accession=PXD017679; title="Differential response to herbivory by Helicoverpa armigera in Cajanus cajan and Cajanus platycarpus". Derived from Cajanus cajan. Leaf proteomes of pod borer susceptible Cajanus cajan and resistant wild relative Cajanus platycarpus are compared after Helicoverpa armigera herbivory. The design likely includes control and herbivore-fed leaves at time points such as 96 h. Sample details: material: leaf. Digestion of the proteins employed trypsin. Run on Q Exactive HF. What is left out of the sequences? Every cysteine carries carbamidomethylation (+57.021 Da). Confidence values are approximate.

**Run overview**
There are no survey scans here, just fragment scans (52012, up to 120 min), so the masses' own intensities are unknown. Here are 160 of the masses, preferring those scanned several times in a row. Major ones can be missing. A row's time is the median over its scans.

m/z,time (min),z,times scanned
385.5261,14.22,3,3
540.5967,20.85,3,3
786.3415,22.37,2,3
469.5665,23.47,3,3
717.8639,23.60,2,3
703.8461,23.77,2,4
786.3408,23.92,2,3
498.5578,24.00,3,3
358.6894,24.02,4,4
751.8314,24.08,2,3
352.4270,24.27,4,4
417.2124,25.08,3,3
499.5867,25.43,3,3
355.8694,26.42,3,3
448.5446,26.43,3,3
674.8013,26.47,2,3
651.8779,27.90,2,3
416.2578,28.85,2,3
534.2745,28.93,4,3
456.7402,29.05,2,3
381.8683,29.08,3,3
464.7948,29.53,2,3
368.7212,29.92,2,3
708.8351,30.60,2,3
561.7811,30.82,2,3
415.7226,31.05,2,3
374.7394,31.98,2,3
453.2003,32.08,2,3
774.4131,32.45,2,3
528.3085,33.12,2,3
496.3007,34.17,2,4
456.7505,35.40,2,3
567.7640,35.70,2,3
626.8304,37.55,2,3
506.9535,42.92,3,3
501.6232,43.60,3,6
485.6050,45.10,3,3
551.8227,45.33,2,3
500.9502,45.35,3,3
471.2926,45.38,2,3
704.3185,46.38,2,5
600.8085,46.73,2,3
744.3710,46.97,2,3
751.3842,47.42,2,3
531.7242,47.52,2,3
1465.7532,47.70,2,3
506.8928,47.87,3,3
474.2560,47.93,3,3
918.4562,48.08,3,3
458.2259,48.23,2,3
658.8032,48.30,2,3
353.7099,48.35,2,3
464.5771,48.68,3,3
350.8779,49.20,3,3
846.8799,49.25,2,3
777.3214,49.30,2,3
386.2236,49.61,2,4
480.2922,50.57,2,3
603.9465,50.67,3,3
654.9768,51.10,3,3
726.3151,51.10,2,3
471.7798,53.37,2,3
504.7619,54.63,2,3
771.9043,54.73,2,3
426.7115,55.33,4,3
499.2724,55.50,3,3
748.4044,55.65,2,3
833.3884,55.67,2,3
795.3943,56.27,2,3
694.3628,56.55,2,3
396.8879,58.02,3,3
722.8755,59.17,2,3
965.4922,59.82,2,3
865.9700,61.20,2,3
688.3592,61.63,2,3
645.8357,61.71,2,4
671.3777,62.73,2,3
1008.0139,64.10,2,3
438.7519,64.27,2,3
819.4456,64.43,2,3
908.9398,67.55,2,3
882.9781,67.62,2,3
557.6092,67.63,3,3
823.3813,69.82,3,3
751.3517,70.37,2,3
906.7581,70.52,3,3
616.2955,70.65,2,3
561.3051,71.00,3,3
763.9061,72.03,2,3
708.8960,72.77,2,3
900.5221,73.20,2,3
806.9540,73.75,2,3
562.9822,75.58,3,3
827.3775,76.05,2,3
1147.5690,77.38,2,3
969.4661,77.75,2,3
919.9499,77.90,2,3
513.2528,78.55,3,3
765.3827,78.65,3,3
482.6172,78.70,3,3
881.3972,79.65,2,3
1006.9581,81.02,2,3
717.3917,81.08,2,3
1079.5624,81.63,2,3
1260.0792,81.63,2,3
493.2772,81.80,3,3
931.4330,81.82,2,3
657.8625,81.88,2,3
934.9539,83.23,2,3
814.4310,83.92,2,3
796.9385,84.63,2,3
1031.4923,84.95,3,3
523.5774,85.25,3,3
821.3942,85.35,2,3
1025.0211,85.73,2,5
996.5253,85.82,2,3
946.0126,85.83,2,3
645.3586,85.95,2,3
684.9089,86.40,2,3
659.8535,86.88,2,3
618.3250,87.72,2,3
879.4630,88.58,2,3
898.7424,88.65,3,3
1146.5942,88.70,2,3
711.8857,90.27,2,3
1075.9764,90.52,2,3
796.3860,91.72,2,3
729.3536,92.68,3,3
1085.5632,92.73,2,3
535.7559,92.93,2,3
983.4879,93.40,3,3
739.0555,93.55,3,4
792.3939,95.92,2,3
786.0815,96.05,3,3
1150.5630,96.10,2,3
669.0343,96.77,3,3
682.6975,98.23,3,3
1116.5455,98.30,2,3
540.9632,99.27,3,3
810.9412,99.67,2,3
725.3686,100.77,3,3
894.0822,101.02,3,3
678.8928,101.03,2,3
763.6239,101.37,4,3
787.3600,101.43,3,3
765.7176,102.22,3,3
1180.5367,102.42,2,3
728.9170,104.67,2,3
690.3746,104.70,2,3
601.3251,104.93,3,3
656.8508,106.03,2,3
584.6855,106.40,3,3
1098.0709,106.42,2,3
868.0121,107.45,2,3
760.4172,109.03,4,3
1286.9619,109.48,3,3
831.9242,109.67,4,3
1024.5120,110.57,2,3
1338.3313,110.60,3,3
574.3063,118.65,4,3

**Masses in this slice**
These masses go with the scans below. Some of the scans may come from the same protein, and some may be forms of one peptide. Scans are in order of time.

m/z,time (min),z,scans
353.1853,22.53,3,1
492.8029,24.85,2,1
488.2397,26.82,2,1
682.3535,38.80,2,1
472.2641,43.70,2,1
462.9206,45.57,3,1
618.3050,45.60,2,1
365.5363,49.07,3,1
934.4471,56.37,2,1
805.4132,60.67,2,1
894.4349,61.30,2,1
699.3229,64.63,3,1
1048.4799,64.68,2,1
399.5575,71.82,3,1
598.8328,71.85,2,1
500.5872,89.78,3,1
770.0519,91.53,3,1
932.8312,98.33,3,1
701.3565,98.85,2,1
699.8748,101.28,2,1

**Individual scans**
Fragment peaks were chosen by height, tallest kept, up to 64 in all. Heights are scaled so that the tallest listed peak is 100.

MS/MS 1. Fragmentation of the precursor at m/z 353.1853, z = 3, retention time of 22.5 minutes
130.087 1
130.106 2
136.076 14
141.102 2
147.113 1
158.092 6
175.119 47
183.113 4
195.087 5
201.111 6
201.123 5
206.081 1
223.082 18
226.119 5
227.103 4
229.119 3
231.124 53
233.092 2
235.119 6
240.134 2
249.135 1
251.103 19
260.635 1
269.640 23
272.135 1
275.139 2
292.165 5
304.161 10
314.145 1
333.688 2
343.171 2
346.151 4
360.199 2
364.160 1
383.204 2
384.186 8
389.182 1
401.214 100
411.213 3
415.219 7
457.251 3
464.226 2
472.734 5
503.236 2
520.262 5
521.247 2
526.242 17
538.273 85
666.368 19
Best candidate: IDYKHPER
Probability: 99%
Other possibilities: none found
From: GDSL esterase/lipase At5g62930 family (KK1_027177, A0A151S871)
Interpreted peaks: 136.076 [immonium Y]; 158.092 [y1-17]; 175.119 [y1]; 201.111 [y3^2+]; 201.123 [a2]; 227.103 [int(PE)]; 229.119 [b2]; 235.119 [int(HP)]; 260.635 [y4-18^2+]; 269.640 [y4^2+]; 292.165 [int(YK)]; 304.161 [y2]; 333.688 [y5^2+]; 346.151 [int(HPE-18)]; 364.160 [int(HPE)]; 383.204 [y3-18]; 384.186 [y3-17]; 401.214 [y3]; 415.219 [y6^2+]; 472.734 [y7^2+]; 520.262 [y4-18]; 521.247 [y4-17]; 538.273 [y4]; 666.368 [y5]

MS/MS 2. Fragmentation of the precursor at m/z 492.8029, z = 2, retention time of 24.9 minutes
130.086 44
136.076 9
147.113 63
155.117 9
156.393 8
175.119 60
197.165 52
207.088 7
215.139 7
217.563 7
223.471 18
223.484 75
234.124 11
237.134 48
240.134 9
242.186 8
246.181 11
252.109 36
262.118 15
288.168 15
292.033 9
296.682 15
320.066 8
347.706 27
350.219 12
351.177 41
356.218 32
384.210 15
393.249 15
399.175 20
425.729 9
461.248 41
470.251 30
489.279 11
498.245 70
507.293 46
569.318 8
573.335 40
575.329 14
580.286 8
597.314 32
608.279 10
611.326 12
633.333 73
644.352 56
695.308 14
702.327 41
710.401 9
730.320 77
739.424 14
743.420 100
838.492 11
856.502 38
Best candidate: KIVHNFVK
Probability: 99%
Other possibilities: none found
From: anthranilate synthase (KK1_046951, A0A151QQ17)
Interpreted peaks: 130.086 [y1-17]; 147.113 [y1]; 242.186 [b2]; 246.181 [y2]; 288.168 [b5-17^2+]; 296.682 [b5^2+]; 350.219 [int(IVH)]; 351.177 [int(VHN)]; 393.249 [y3]; 399.175 [int(HNF)]; 489.279 [y4-18]; 498.245 [int(VHNF)]; 507.293 [y4]; 575.329 [b5-17]; 644.352 [y5]; 739.424 [b6]; 743.420 [y6]; 838.492 [b7]; 856.502 [y7]

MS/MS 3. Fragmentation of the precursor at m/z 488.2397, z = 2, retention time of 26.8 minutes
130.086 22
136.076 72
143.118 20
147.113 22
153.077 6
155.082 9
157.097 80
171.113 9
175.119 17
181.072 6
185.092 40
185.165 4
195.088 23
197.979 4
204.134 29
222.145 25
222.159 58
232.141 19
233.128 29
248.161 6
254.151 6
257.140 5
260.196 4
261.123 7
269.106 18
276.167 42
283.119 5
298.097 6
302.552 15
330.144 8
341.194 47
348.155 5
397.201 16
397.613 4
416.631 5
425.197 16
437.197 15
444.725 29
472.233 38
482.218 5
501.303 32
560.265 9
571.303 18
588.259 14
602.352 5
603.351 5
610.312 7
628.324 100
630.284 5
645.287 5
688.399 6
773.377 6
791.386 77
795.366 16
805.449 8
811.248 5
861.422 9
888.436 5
Best candidate: SPYGVMHGK
Probability: 99%
Other possibilities: none found
From: anthranilate synthase (KK1_046951, A0A151QQ17)
Interpreted peaks: 130.086 [y1-17]; 136.076 [immonium Y]; 147.113 [y1]; 157.097 [a2]; 185.092 [b2]; 195.088 [int(HG)]; 204.134 [y2]; 233.128 [int(PY-28)]; 261.123 [int(PY)]; 269.106 [int(MH)]; 330.144 [b3-18]; 341.194 [y3]; 348.155 [b3]; 425.197 [int(GVMH)]; 444.725 [y8^2+]; 472.233 [y4]; 571.303 [y5]; 628.324 [y6]; 791.386 [y7]; 888.436 [y8]

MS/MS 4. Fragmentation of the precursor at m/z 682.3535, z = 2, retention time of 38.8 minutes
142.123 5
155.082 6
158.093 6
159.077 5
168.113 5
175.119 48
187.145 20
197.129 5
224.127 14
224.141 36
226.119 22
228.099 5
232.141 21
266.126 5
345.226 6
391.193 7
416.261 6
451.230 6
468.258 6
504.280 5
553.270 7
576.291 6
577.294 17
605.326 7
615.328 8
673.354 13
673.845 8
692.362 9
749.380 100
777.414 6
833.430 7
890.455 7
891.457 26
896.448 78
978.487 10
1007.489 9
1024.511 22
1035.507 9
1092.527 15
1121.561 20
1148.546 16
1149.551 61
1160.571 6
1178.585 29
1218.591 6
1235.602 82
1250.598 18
Best candidate: KGGPQFGSTISER
Probability: 99%
Other possibilities: none found
From: NAD-dependent epimerase/dehydratase domain-containing protein (KK1_002275, A0A151SML0)
Interpreted peaks: 155.082 [int(GP)]; 158.093 [y1-17]; 168.113 [b2-18]; 175.119 [y1]; 226.119 [b3-17]; 391.193 [y3]; 451.230 [b5-17]; 468.258 [b5]; 504.280 [y4]; 605.326 [y5]; 615.328 [b6]; 673.354 [p-18^2+]; 673.845 [p-17^2+]; 692.362 [y6]; 749.380 [y7]; 896.448 [y8]; 1007.489 [y9-17]; 1024.511 [y9]; 1121.561 [y10]; 1160.571 [y11-18]; 1178.585 [y11]; 1218.591 [y12-17]; 1235.602 [y12]

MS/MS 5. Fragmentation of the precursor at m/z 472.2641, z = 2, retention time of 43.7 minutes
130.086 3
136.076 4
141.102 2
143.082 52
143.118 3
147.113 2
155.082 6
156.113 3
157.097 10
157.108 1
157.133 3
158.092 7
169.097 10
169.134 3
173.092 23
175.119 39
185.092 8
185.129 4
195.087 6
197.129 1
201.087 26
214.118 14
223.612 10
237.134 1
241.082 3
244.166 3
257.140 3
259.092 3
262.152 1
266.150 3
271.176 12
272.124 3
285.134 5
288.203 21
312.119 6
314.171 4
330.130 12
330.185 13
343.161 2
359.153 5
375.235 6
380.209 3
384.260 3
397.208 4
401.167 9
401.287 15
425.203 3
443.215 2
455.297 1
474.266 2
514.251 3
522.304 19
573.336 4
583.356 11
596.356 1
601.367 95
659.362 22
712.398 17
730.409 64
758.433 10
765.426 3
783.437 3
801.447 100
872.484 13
Best candidate: AAAEEAILR
Probability: 99%
Other possibilities: none found
From: NAD-dependent epimerase/dehydratase domain-containing protein (KK1_002275, A0A151SML0)
Interpreted peaks: 143.082 [b2]; 157.108 [y1-18]; 157.133 [int(AI-28)]; 158.092 [y1-17]; 173.092 [int(AE-28)]; 175.119 [y1]; 185.129 [int(AI)]; 201.087 [int(AE)]; 214.118 [b3]; 241.082 [int(EE-18)]; 259.092 [int(EE)]; 271.176 [y2-17]; 272.124 [int(AAE)]; 288.203 [y2]; 312.119 [int(AEE-18)]; 314.171 [int(EAI)]; 330.130 [int(AEE)]; 343.161 [b4]; 384.260 [y3-17]; 401.167 [int(AAEE)]; 401.287 [y3]; 443.215 [int(EEAI)]; 455.297 [y4-17]; 583.356 [y5-18]; 601.367 [y5]; 712.398 [y6-18]; 730.409 [y6]; 783.437 [y7-18]; 801.447 [y7]; 872.484 [y8]

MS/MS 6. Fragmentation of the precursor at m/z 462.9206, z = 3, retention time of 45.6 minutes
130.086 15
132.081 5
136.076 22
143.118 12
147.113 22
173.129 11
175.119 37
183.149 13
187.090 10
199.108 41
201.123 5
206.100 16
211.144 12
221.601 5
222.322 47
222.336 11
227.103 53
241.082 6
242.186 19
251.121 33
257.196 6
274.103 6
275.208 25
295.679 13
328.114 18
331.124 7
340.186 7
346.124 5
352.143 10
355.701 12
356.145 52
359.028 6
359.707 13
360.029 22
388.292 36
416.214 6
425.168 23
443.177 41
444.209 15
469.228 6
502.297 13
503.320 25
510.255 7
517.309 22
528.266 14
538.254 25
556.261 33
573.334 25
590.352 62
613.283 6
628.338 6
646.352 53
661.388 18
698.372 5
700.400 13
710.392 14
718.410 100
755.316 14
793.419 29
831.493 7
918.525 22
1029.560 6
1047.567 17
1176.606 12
Best candidate: LPEESLGASDLKK
Probability: 99%
Other possibilities: none found
From: L-ascorbate peroxidase (KK1_035141, A0A151RLJ5)
Interpreted peaks: 130.086 [y1-17]; 147.113 [y1]; 173.129 [int(SL-28)]; 183.149 [a2]; 199.108 [int(PE-28)]; 201.123 [int(SL)]; 211.144 [b2]; 227.103 [int(PE)]; 242.186 [int(LK)]; 257.196 [y2-18]; 274.103 [int(ASD)]; 275.208 [y2]; 295.679 [y5^2+]; 328.114 [int(EES-18)]; 331.124 [int(GASD)]; 340.186 [b3]; 346.124 [int(EES)]; 356.145 [int(PEE)]; 359.707 [y7^2+]; 388.292 [y3]; 443.177 [int(PEES)]; 469.228 [b4]; 503.320 [y4]; 528.266 [a5]; 538.254 [b5-18]; 556.261 [b5]; 590.352 [y5]; 613.283 [int(PEESLG)]; 661.388 [y6]; 700.400 [y7-18]; 718.410 [y7]; 831.493 [y8]; 918.525 [y9]; 1029.560 [y10-18]; 1047.567 [y10]; 1176.606 [y11]

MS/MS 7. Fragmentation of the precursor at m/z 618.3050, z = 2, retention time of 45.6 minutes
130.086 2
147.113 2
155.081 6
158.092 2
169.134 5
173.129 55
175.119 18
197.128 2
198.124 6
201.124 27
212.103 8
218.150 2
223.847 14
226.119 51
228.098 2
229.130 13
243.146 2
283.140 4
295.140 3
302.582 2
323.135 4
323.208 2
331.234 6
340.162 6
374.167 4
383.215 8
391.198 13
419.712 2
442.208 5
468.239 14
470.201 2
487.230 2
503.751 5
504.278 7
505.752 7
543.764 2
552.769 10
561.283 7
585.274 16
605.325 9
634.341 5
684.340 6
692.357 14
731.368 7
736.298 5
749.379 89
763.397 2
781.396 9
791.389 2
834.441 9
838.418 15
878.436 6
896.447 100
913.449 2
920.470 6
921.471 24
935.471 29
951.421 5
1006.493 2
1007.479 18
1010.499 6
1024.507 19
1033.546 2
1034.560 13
Against scan 4, this peptide measures about 128.10 Da lighter. The peaks in common include that scan's y1, y4, y5, y6, y7, y8 and y9. Moved by the same mass: scan 4's b5 to 340.162 (b4 here), b6 to 487.230 (b5 here).
Best candidate: GGPQFGSTISER
Probability: 99%
Other possibilities: none found
From: NAD-dependent epimerase/dehydratase domain-containing protein (KK1_002275, A0A151SML0)
Interpreted peaks: 155.081 [int(GP)]; 158.092 [y1-17]; 175.119 [y1]; 198.124 [int(PQ-28)]; 212.103 [b3]; 226.119 [int(PQ)]; 283.140 [int(GPQ)]; 323.135 [b4-17]; 340.162 [b4]; 374.167 [y3-17]; 470.201 [b5-17]; 487.230 [b5]; 503.751 [y9-18^2+]; 504.278 [y4]; 552.769 [y10-17^2+]; 561.283 [y10^2+]; 605.325 [y5]; 692.357 [y6]; 731.368 [y7-18]; 749.379 [y7]; 878.436 [y8-18]; 896.447 [y8]; 1006.493 [y9-18]; 1007.479 [y9-17]; 1024.507 [y9]
Probably co-isolated: TVISAQTSDLAK [z=2] - 147.113 [y1]; 201.124 [b2]; 218.150 [y2]; 331.234 [y3]; 634.341 [y6]; 920.470 [y9]; 1033.546 [y10]

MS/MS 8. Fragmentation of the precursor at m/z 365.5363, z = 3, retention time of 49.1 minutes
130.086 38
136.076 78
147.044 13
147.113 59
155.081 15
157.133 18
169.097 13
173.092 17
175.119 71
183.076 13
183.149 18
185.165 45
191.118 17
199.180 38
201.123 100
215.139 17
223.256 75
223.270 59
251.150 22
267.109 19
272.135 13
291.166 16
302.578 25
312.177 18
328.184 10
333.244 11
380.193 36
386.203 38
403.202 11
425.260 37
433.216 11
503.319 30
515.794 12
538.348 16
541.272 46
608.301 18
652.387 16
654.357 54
Best candidate: no confident match

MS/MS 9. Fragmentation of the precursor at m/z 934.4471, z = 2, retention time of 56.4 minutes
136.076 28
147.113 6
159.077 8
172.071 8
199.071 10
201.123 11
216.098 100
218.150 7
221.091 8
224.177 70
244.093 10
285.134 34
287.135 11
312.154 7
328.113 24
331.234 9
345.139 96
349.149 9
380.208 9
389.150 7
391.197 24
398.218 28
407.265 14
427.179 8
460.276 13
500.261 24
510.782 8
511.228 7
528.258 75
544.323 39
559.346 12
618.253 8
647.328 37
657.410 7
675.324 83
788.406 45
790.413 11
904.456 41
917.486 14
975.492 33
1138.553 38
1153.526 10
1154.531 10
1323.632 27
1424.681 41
Best candidate: TNEVTGQYANACVEIAK
Probability: 99%
Other possibilities: none found
From: GDSL esterase/lipase At5g62930 family (KK1_027177, A0A151S871)
Interpreted peaks: 136.076 [immonium Y]; 147.113 [y1]; 159.077 [int(TG)]; 199.071 [b2-17]; 201.123 [y2-17]; 216.098 [b2]; 218.150 [y2]; 244.093 [int(NE)]; 287.135 [int(TGQ)]; 328.113 [b3-17]; 331.234 [y3]; 345.139 [b3]; 349.149 [int(GQY)]; 389.150 [int(CVE)]; 427.179 [b4-17]; 460.276 [y4]; 559.346 [y5]; 790.413 [y7]; 904.456 [y8]; 975.492 [y9]; 1138.553 [y10]; 1323.632 [y12]; 1424.681 [y13]

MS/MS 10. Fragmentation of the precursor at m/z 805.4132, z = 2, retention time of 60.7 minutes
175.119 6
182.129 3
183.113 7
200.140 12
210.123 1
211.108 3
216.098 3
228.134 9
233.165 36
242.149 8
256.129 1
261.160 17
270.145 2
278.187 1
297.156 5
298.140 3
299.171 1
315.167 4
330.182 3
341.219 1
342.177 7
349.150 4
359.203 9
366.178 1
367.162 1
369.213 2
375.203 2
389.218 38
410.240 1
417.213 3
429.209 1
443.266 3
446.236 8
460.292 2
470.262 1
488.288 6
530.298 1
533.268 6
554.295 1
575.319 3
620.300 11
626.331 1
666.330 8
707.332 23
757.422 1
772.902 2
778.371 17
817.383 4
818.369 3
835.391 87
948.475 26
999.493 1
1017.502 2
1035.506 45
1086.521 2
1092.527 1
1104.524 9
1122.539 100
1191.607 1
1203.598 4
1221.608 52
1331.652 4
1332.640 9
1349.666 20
Best candidate: FIQVSSLGASSSSPSR
Probability: 99%
Other possibilities: none found
From: NAD-dependent epimerase/dehydratase domain-containing protein (KK1_002275, A0A151SML0)
Interpreted peaks: 175.119 [y1]; 200.140 [int(QV-28)]; 216.098 [int(GAS)]; 228.134 [int(QV)]; 233.165 [a2]; 242.149 [int(IQ)]; 261.160 [b2]; 297.156 [int(QVS-18)]; 315.167 [int(QVS)]; 341.219 [int(IQV)]; 342.177 [y3-17]; 359.203 [y3]; 389.218 [b3]; 429.209 [y4-17]; 446.236 [y4]; 460.292 [a4]; 488.288 [b4]; 533.268 [y5]; 575.319 [b5]; 620.300 [y6]; 666.330 [y14-18^2+]; 707.332 [y7]; 757.422 [b7-18]; 778.371 [y8]; 817.383 [y9-18]; 818.369 [y9-17]; 835.391 [y9]; 948.475 [y10]; 1017.502 [y11-18]; 1035.506 [y11]; 1104.524 [y12-18]; 1122.539 [y12]; 1203.598 [y13-18]; 1221.608 [y13]; 1331.652 [b14-17]; 1332.640 [y14-17]; 1349.666 [y14]

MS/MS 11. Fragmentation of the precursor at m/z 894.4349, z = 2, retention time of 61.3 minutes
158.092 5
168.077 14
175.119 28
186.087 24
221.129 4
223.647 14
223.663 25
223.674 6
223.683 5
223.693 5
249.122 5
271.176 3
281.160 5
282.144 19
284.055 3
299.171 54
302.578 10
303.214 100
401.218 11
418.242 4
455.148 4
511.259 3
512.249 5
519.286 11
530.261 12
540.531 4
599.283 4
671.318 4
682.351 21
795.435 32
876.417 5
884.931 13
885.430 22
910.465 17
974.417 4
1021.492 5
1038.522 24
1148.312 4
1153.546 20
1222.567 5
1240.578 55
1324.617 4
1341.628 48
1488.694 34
Best candidate: unidentified

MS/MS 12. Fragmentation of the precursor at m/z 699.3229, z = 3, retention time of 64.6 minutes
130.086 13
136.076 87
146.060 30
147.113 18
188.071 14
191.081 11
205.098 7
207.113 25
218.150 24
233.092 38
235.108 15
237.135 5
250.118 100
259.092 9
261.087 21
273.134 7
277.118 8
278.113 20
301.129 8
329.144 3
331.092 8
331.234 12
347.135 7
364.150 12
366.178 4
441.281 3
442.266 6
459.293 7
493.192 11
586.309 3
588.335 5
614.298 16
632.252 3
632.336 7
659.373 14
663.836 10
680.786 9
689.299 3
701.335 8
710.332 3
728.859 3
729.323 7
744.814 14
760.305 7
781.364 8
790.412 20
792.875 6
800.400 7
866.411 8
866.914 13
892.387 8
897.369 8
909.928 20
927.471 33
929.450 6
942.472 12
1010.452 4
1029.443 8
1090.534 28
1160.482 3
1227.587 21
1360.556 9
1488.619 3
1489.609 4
Best candidate: NYSFEEVHYHMAEQLAK
Probability: 99%
Other possibilities: none found
From: NAD-dependent epimerase/dehydratase domain-containing protein (KK1_002275, A0A151SML0)
Interpreted peaks: 130.086 [y1-17]; 136.076 [immonium Y]; 147.113 [y1]; 207.113 [int(SF-28)]; 218.150 [y2]; 235.108 [int(SF)]; 237.135 [int(VH)]; 250.118 [a2]; 259.092 [int(EE)]; 261.087 [b2-17]; 273.134 [int(HY-28)]; 277.118 [int(FE)]; 278.113 [b2]; 301.129 [int(HY)]; 329.144 [int(AEQ)]; 331.234 [y3]; 347.135 [b3-18]; 364.150 [int(SFE)]; 366.178 [int(EVH)]; 441.281 [y4-18]; 442.266 [y4-17]; 459.293 [y4]; 493.192 [int(SFEE)]; 588.335 [y5]; 614.298 [y10^2+]; 659.373 [y6]; 663.836 [y11^2+]; 790.412 [y7]; 792.875 [y13^2+]; 866.411 [y14^2+]; 866.914 [y14^2+ 13C]; 909.928 [y15^2+]; 927.471 [y8]; 1090.534 [y9]; 1227.587 [y10]

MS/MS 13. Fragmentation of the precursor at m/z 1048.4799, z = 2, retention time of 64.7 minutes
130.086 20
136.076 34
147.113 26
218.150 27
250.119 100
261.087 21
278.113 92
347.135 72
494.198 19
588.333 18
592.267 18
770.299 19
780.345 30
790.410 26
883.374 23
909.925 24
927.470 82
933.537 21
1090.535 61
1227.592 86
Same neutral mass as scan 12, in a different charge state and at about the same time. Shared peaks include scan 12's y1, y2, y5, y7, y8, y9, y10 and y15^2+.
Best candidate: NYSFEEVHYHMAEQLAK
Probability: 99%
Other possibilities: none found
From: NAD-dependent epimerase/dehydratase domain-containing protein (KK1_002275, A0A151SML0)
Interpreted peaks: 130.086 [y1-17]; 136.076 [immonium Y]; 147.113 [y1]; 218.150 [y2]; 250.119 [a2]; 261.087 [b2-17]; 278.113 [b2]; 347.135 [b3-18]; 494.198 [b4-18]; 588.333 [y5]; 770.299 [b6]; 790.410 [y7]; 883.374 [b14^2+]; 909.925 [y15^2+]; 927.470 [y8]; 1090.535 [y9]; 1227.592 [y10]

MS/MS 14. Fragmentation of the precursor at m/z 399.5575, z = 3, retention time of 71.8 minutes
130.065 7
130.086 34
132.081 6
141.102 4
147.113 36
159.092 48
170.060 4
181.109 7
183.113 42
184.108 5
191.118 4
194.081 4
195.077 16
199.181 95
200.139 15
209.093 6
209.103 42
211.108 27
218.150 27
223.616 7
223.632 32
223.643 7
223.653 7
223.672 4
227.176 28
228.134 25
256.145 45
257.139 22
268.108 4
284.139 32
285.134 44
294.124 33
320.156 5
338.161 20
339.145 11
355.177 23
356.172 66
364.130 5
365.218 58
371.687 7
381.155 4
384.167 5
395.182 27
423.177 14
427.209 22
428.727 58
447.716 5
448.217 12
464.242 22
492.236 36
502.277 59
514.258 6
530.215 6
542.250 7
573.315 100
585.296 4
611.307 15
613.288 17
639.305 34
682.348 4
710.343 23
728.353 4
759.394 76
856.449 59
Best candidate: ILNPWAHFAK
Probability: 99%
Other possibilities: none found
From: NAD-dependent epimerase/dehydratase domain-containing protein (KK1_002275, A0A151SML0)
Interpreted peaks: 130.086 [y1-17]; 147.113 [y1]; 159.092 [immonium W]; 181.109 [int(AH-28)]; 183.113 [y3^2+]; 199.181 [a2]; 200.139 [y2-18]; 209.103 [int(AH)]; 218.150 [y2]; 227.176 [b2]; 228.134 [int(LN)]; 256.145 [int(PW-28)]; 257.139 [int(HF-28)]; 284.139 [int(PW)]; 285.134 [int(HF)]; 355.177 [int(PWA)]; 356.172 [int(AHF)]; 365.218 [y3]; 371.687 [y6-17^2+]; 395.182 [int(WAH)]; 427.209 [int(AHFA)]; 428.727 [y7^2+]; 492.236 [int(PWAH)]; 502.277 [y4]; 542.250 [int(WAHF)]; 573.315 [y5]; 639.305 [int(PWAHF)]; 710.343 [int(PWAHFA)]; 759.394 [y6]; 856.449 [y7]

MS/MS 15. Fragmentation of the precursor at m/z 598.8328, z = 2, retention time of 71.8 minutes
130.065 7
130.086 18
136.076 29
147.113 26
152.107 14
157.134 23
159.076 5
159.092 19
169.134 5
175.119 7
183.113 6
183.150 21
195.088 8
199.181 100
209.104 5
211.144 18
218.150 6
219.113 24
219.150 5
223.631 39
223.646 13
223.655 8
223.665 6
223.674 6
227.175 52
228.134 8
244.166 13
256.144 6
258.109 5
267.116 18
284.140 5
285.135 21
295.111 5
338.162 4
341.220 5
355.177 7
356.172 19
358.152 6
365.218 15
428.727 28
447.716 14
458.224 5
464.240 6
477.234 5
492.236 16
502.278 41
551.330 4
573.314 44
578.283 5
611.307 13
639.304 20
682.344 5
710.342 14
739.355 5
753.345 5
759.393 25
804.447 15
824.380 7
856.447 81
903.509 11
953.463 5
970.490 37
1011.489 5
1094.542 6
Same neutral mass as scan 14, at another charge and at about the same time. The peaks in common include scan 14's y1, y2, y3, y4, y5, y6, y7 and y7^2+.
Best candidate: ILNPWAHFAK
Probability: 99%
Other possibilities: none found
From: NAD-dependent epimerase/dehydratase domain-containing protein (KK1_002275, A0A151SML0)
Interpreted peaks: 130.086 [y1-17]; 147.113 [y1]; 159.092 [immonium W]; 199.181 [a2]; 209.104 [int(AH)]; 218.150 [y2]; 219.113 [int(FA)]; 227.175 [b2]; 228.134 [int(LN)]; 256.144 [int(PW-28)]; 284.140 [int(PW)]; 285.135 [int(HF)]; 341.220 [b3]; 355.177 [int(PWA)]; 356.172 [int(AHF)]; 365.218 [y3]; 428.727 [y7^2+]; 477.234 [y8-17^2+]; 492.236 [int(PWAH)]; 502.278 [y4]; 573.314 [y5]; 639.304 [int(PWAHF)]; 710.342 [int(PWAHFA)]; 759.393 [y6]; 856.447 [y7]; 953.463 [y8-17]; 970.490 [y8]

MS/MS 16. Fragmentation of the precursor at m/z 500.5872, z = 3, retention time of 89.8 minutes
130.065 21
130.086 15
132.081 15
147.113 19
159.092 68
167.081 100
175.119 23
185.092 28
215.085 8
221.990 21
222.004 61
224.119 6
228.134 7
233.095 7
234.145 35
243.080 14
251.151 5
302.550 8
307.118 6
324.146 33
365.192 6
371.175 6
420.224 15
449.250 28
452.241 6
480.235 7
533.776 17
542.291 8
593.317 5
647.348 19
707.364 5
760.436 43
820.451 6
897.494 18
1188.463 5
Best candidate: EMGVWHINLWSK
Probability: 99%
Other possibilities: none found
From: GDSL esterase/lipase At5g62930 family (KK1_027177, A0A151S871)
Interpreted peaks: 130.086 [y1-17]; 147.113 [y1]; 159.092 [immonium W]; 228.134 [int(IN)]; 233.095 [a2]; 234.145 [y2]; 243.080 [b2-18]; 251.151 [int(HI)]; 324.146 [int(WH)]; 365.192 [int(HIN)]; 420.224 [y3]; 449.250 [y7^2+]; 480.235 [int(GVWH)]; 533.776 [y8-17^2+]; 542.291 [y8^2+]; 647.348 [y5]; 760.436 [y6]; 897.494 [y7]

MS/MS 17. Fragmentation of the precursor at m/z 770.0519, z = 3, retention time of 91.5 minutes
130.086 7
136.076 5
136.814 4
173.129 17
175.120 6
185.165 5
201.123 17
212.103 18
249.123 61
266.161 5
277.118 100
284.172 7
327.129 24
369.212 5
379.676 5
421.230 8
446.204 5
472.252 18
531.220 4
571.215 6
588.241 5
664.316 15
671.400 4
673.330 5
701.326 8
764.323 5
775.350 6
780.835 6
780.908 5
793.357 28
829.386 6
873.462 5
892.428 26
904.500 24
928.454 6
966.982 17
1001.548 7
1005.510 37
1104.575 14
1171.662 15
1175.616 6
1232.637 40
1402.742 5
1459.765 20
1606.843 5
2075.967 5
Best candidate: no peptide assigned

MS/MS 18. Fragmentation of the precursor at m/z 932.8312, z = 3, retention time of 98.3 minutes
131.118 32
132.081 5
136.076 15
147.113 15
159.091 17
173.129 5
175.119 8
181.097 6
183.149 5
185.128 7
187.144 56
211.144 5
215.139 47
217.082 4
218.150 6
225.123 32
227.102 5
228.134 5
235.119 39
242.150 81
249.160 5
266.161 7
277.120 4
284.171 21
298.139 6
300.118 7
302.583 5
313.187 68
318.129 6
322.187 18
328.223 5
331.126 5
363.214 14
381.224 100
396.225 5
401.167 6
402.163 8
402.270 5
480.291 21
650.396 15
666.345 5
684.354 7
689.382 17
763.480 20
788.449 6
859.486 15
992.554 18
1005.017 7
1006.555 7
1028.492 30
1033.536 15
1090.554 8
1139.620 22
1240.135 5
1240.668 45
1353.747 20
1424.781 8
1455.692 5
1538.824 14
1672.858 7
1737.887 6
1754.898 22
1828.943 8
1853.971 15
Best candidate: IQALTTDTVVSENALTFNDLGIVPHK
Probability: 99%
Other possibilities: none found
From: NAD-dependent epimerase/dehydratase domain-containing protein (KK1_002275, A0A151SML0)
Interpreted peaks: 147.113 [y1]; 185.128 [int(AL)]; 187.144 [int(LT-28)]; 215.139 [int(LT)]; 217.082 [int(TD)]; 225.123 [b2-17]; 235.119 [int(PH)]; 242.150 [b2]; 266.161 [y2-18]; 284.171 [y2]; 300.118 [int(TTD-18)]; 313.187 [b3]; 318.129 [int(TTD)]; 331.126 [int(SEN)]; 363.214 [y3-18]; 381.224 [y3]; 402.163 [int(SENA)]; 480.291 [y4]; 650.396 [y6]; 763.480 [y7]; 992.554 [y9]; 1139.620 [y10]; 1240.668 [y11]; 1353.747 [y12]; 1424.781 [y13]; 1538.824 [y14]; 1737.887 [y16-17]; 1754.898 [y16]; 1853.971 [y17]

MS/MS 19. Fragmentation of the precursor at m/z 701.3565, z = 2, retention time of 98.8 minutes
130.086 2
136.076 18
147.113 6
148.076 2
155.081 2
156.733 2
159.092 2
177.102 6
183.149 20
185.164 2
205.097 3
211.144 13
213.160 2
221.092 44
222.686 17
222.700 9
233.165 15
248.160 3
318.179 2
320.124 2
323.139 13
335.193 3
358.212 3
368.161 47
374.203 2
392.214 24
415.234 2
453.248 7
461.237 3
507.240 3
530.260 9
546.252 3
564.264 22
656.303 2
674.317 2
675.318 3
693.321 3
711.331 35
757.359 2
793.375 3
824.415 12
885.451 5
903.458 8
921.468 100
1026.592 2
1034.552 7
Best candidate: YGFIPLFGDGSTK
Probability: 99%
Other possibilities: none found
From: NAD-dependent epimerase/dehydratase domain-containing protein (KK1_002275, A0A151SML0)
Interpreted peaks: 130.086 [y1-17]; 136.076 [immonium Y]; 147.113 [y1]; 177.102 [int(GF-28)]; 183.149 [int(IP-28)]; 205.097 [int(GF)]; 211.144 [int(IP)]; 221.092 [b2]; 248.160 [y2]; 318.179 [int(GFI)]; 320.124 [int(FGD)]; 335.193 [y3]; 358.212 [int(FIP)]; 368.161 [b3]; 374.203 [y4-18]; 392.214 [y4]; 415.234 [int(GFIP)]; 461.237 [y9^2+]; 507.240 [y5]; 530.260 [int(PLFGD)]; 546.252 [y6-18]; 564.264 [y6]; 693.321 [y7-18]; 711.331 [y7]; 824.415 [y8]; 903.458 [y9-18]; 921.468 [y9]; 1034.552 [y10]

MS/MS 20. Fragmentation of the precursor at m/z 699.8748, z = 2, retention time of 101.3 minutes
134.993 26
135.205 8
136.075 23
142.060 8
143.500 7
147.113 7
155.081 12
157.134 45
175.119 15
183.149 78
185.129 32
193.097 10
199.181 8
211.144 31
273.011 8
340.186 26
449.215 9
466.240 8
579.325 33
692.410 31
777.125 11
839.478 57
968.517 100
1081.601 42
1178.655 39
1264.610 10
Best candidate: GYPIEFLIQYR
Probability: 99%
Other possibilities: none found
From: NAD-dependent epimerase/dehydratase domain-containing protein (KK1_002275, A0A151SML0)
Interpreted peaks: 136.075 [immonium Y]; 175.119 [y1]; 183.149 [int(PI-28)]; 193.097 [a2]; 211.144 [int(PI)]; 340.186 [int(PIE)]; 449.215 [y3-17]; 466.240 [y3]; 579.325 [y4]; 692.410 [y5]; 839.478 [y6]; 968.517 [y7]; 1081.601 [y8]; 1178.655 [y9]

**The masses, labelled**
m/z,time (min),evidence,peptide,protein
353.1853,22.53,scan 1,IDYKHPER,GDSL esterase/lipase At5g62930 family (A0A151S871)
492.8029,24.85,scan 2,KIVHNFVK,anthranilate synthase (A0A151QQ17)
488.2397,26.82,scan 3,SPYGVMHGK,anthranilate synthase (A0A151QQ17)
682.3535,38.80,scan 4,KGGPQFGSTISER,NAD-dependent epimerase/dehydratase domain-containing protein (A0A151SML0)
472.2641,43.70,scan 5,AAAEEAILR,NAD-dependent epimerase/dehydratase domain-containing protein (A0A151SML0)
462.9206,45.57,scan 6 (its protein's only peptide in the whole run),LPEESLGASDLKK,L-ascorbate peroxidase (A0A151RLJ5) (rests on one peptide)
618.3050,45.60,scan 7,GGPQFGSTISER,NAD-dependent epimerase/dehydratase domain-containing protein (A0A151SML0)
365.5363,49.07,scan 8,unknown,-
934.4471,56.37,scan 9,TNEVTGQYANACVEIAK,GDSL esterase/lipase At5g62930 family (A0A151S871)
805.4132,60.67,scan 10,FIQVSSLGASSSSPSR,NAD-dependent epimerase/dehydratase domain-containing protein (A0A151SML0)
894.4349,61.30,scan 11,unknown,-
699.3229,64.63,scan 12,NYSFEEVHYHMAEQLAK,NAD-dependent epimerase/dehydratase domain-containing protein (A0A151SML0)
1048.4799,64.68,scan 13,NYSFEEVHYHMAEQLAK,NAD-dependent epimerase/dehydratase domain-containing protein (A0A151SML0)
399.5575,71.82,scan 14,ILNPWAHFAK,NAD-dependent epimerase/dehydratase domain-containing protein (A0A151SML0)
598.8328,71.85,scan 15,ILNPWAHFAK,NAD-dependent epimerase/dehydratase domain-containing protein (A0A151SML0)
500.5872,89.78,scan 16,EMGVWHINLWSK,GDSL esterase/lipase At5g62930 family (A0A151S871)
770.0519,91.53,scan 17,unknown,-
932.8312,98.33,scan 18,IQALTTDTVVSENALTFNDLGIVPHK,NAD-dependent epimerase/dehydratase domain-containing protein (A0A151SML0)
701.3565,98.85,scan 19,YGFIPLFGDGSTK,NAD-dependent epimerase/dehydratase domain-containing protein (A0A151SML0)
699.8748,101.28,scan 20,GYPIEFLIQYR,NAD-dependent epimerase/dehydratase domain-containing protein (A0A151SML0)

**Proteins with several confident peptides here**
- Scans 1, 9 and 16: 3 peptides of GDSL esterase/lipase At5g62930 family (KK1_027177, A0A151S871). These scans cover residues 147-175 and 229-236 of its 247 residues.
- Scans 2 and 3: 2 peptides of anthranilate synthase (KK1_046951, A0A151QQ17). These scans cover residues 129-137 and 218-225 of its 235 residues.
- Scans 4, 5, 7, 10, 12, 13, 14, 15, 18, 19 and 20: 9 peptides of NAD-dependent epimerase/dehydratase domain-containing protein (KK1_002275, A0A151SML0). These scans cover residues 147-163, 174-189, 195-203, 223-232, 234-246, 338-363 and 366-389 of its 396 residues.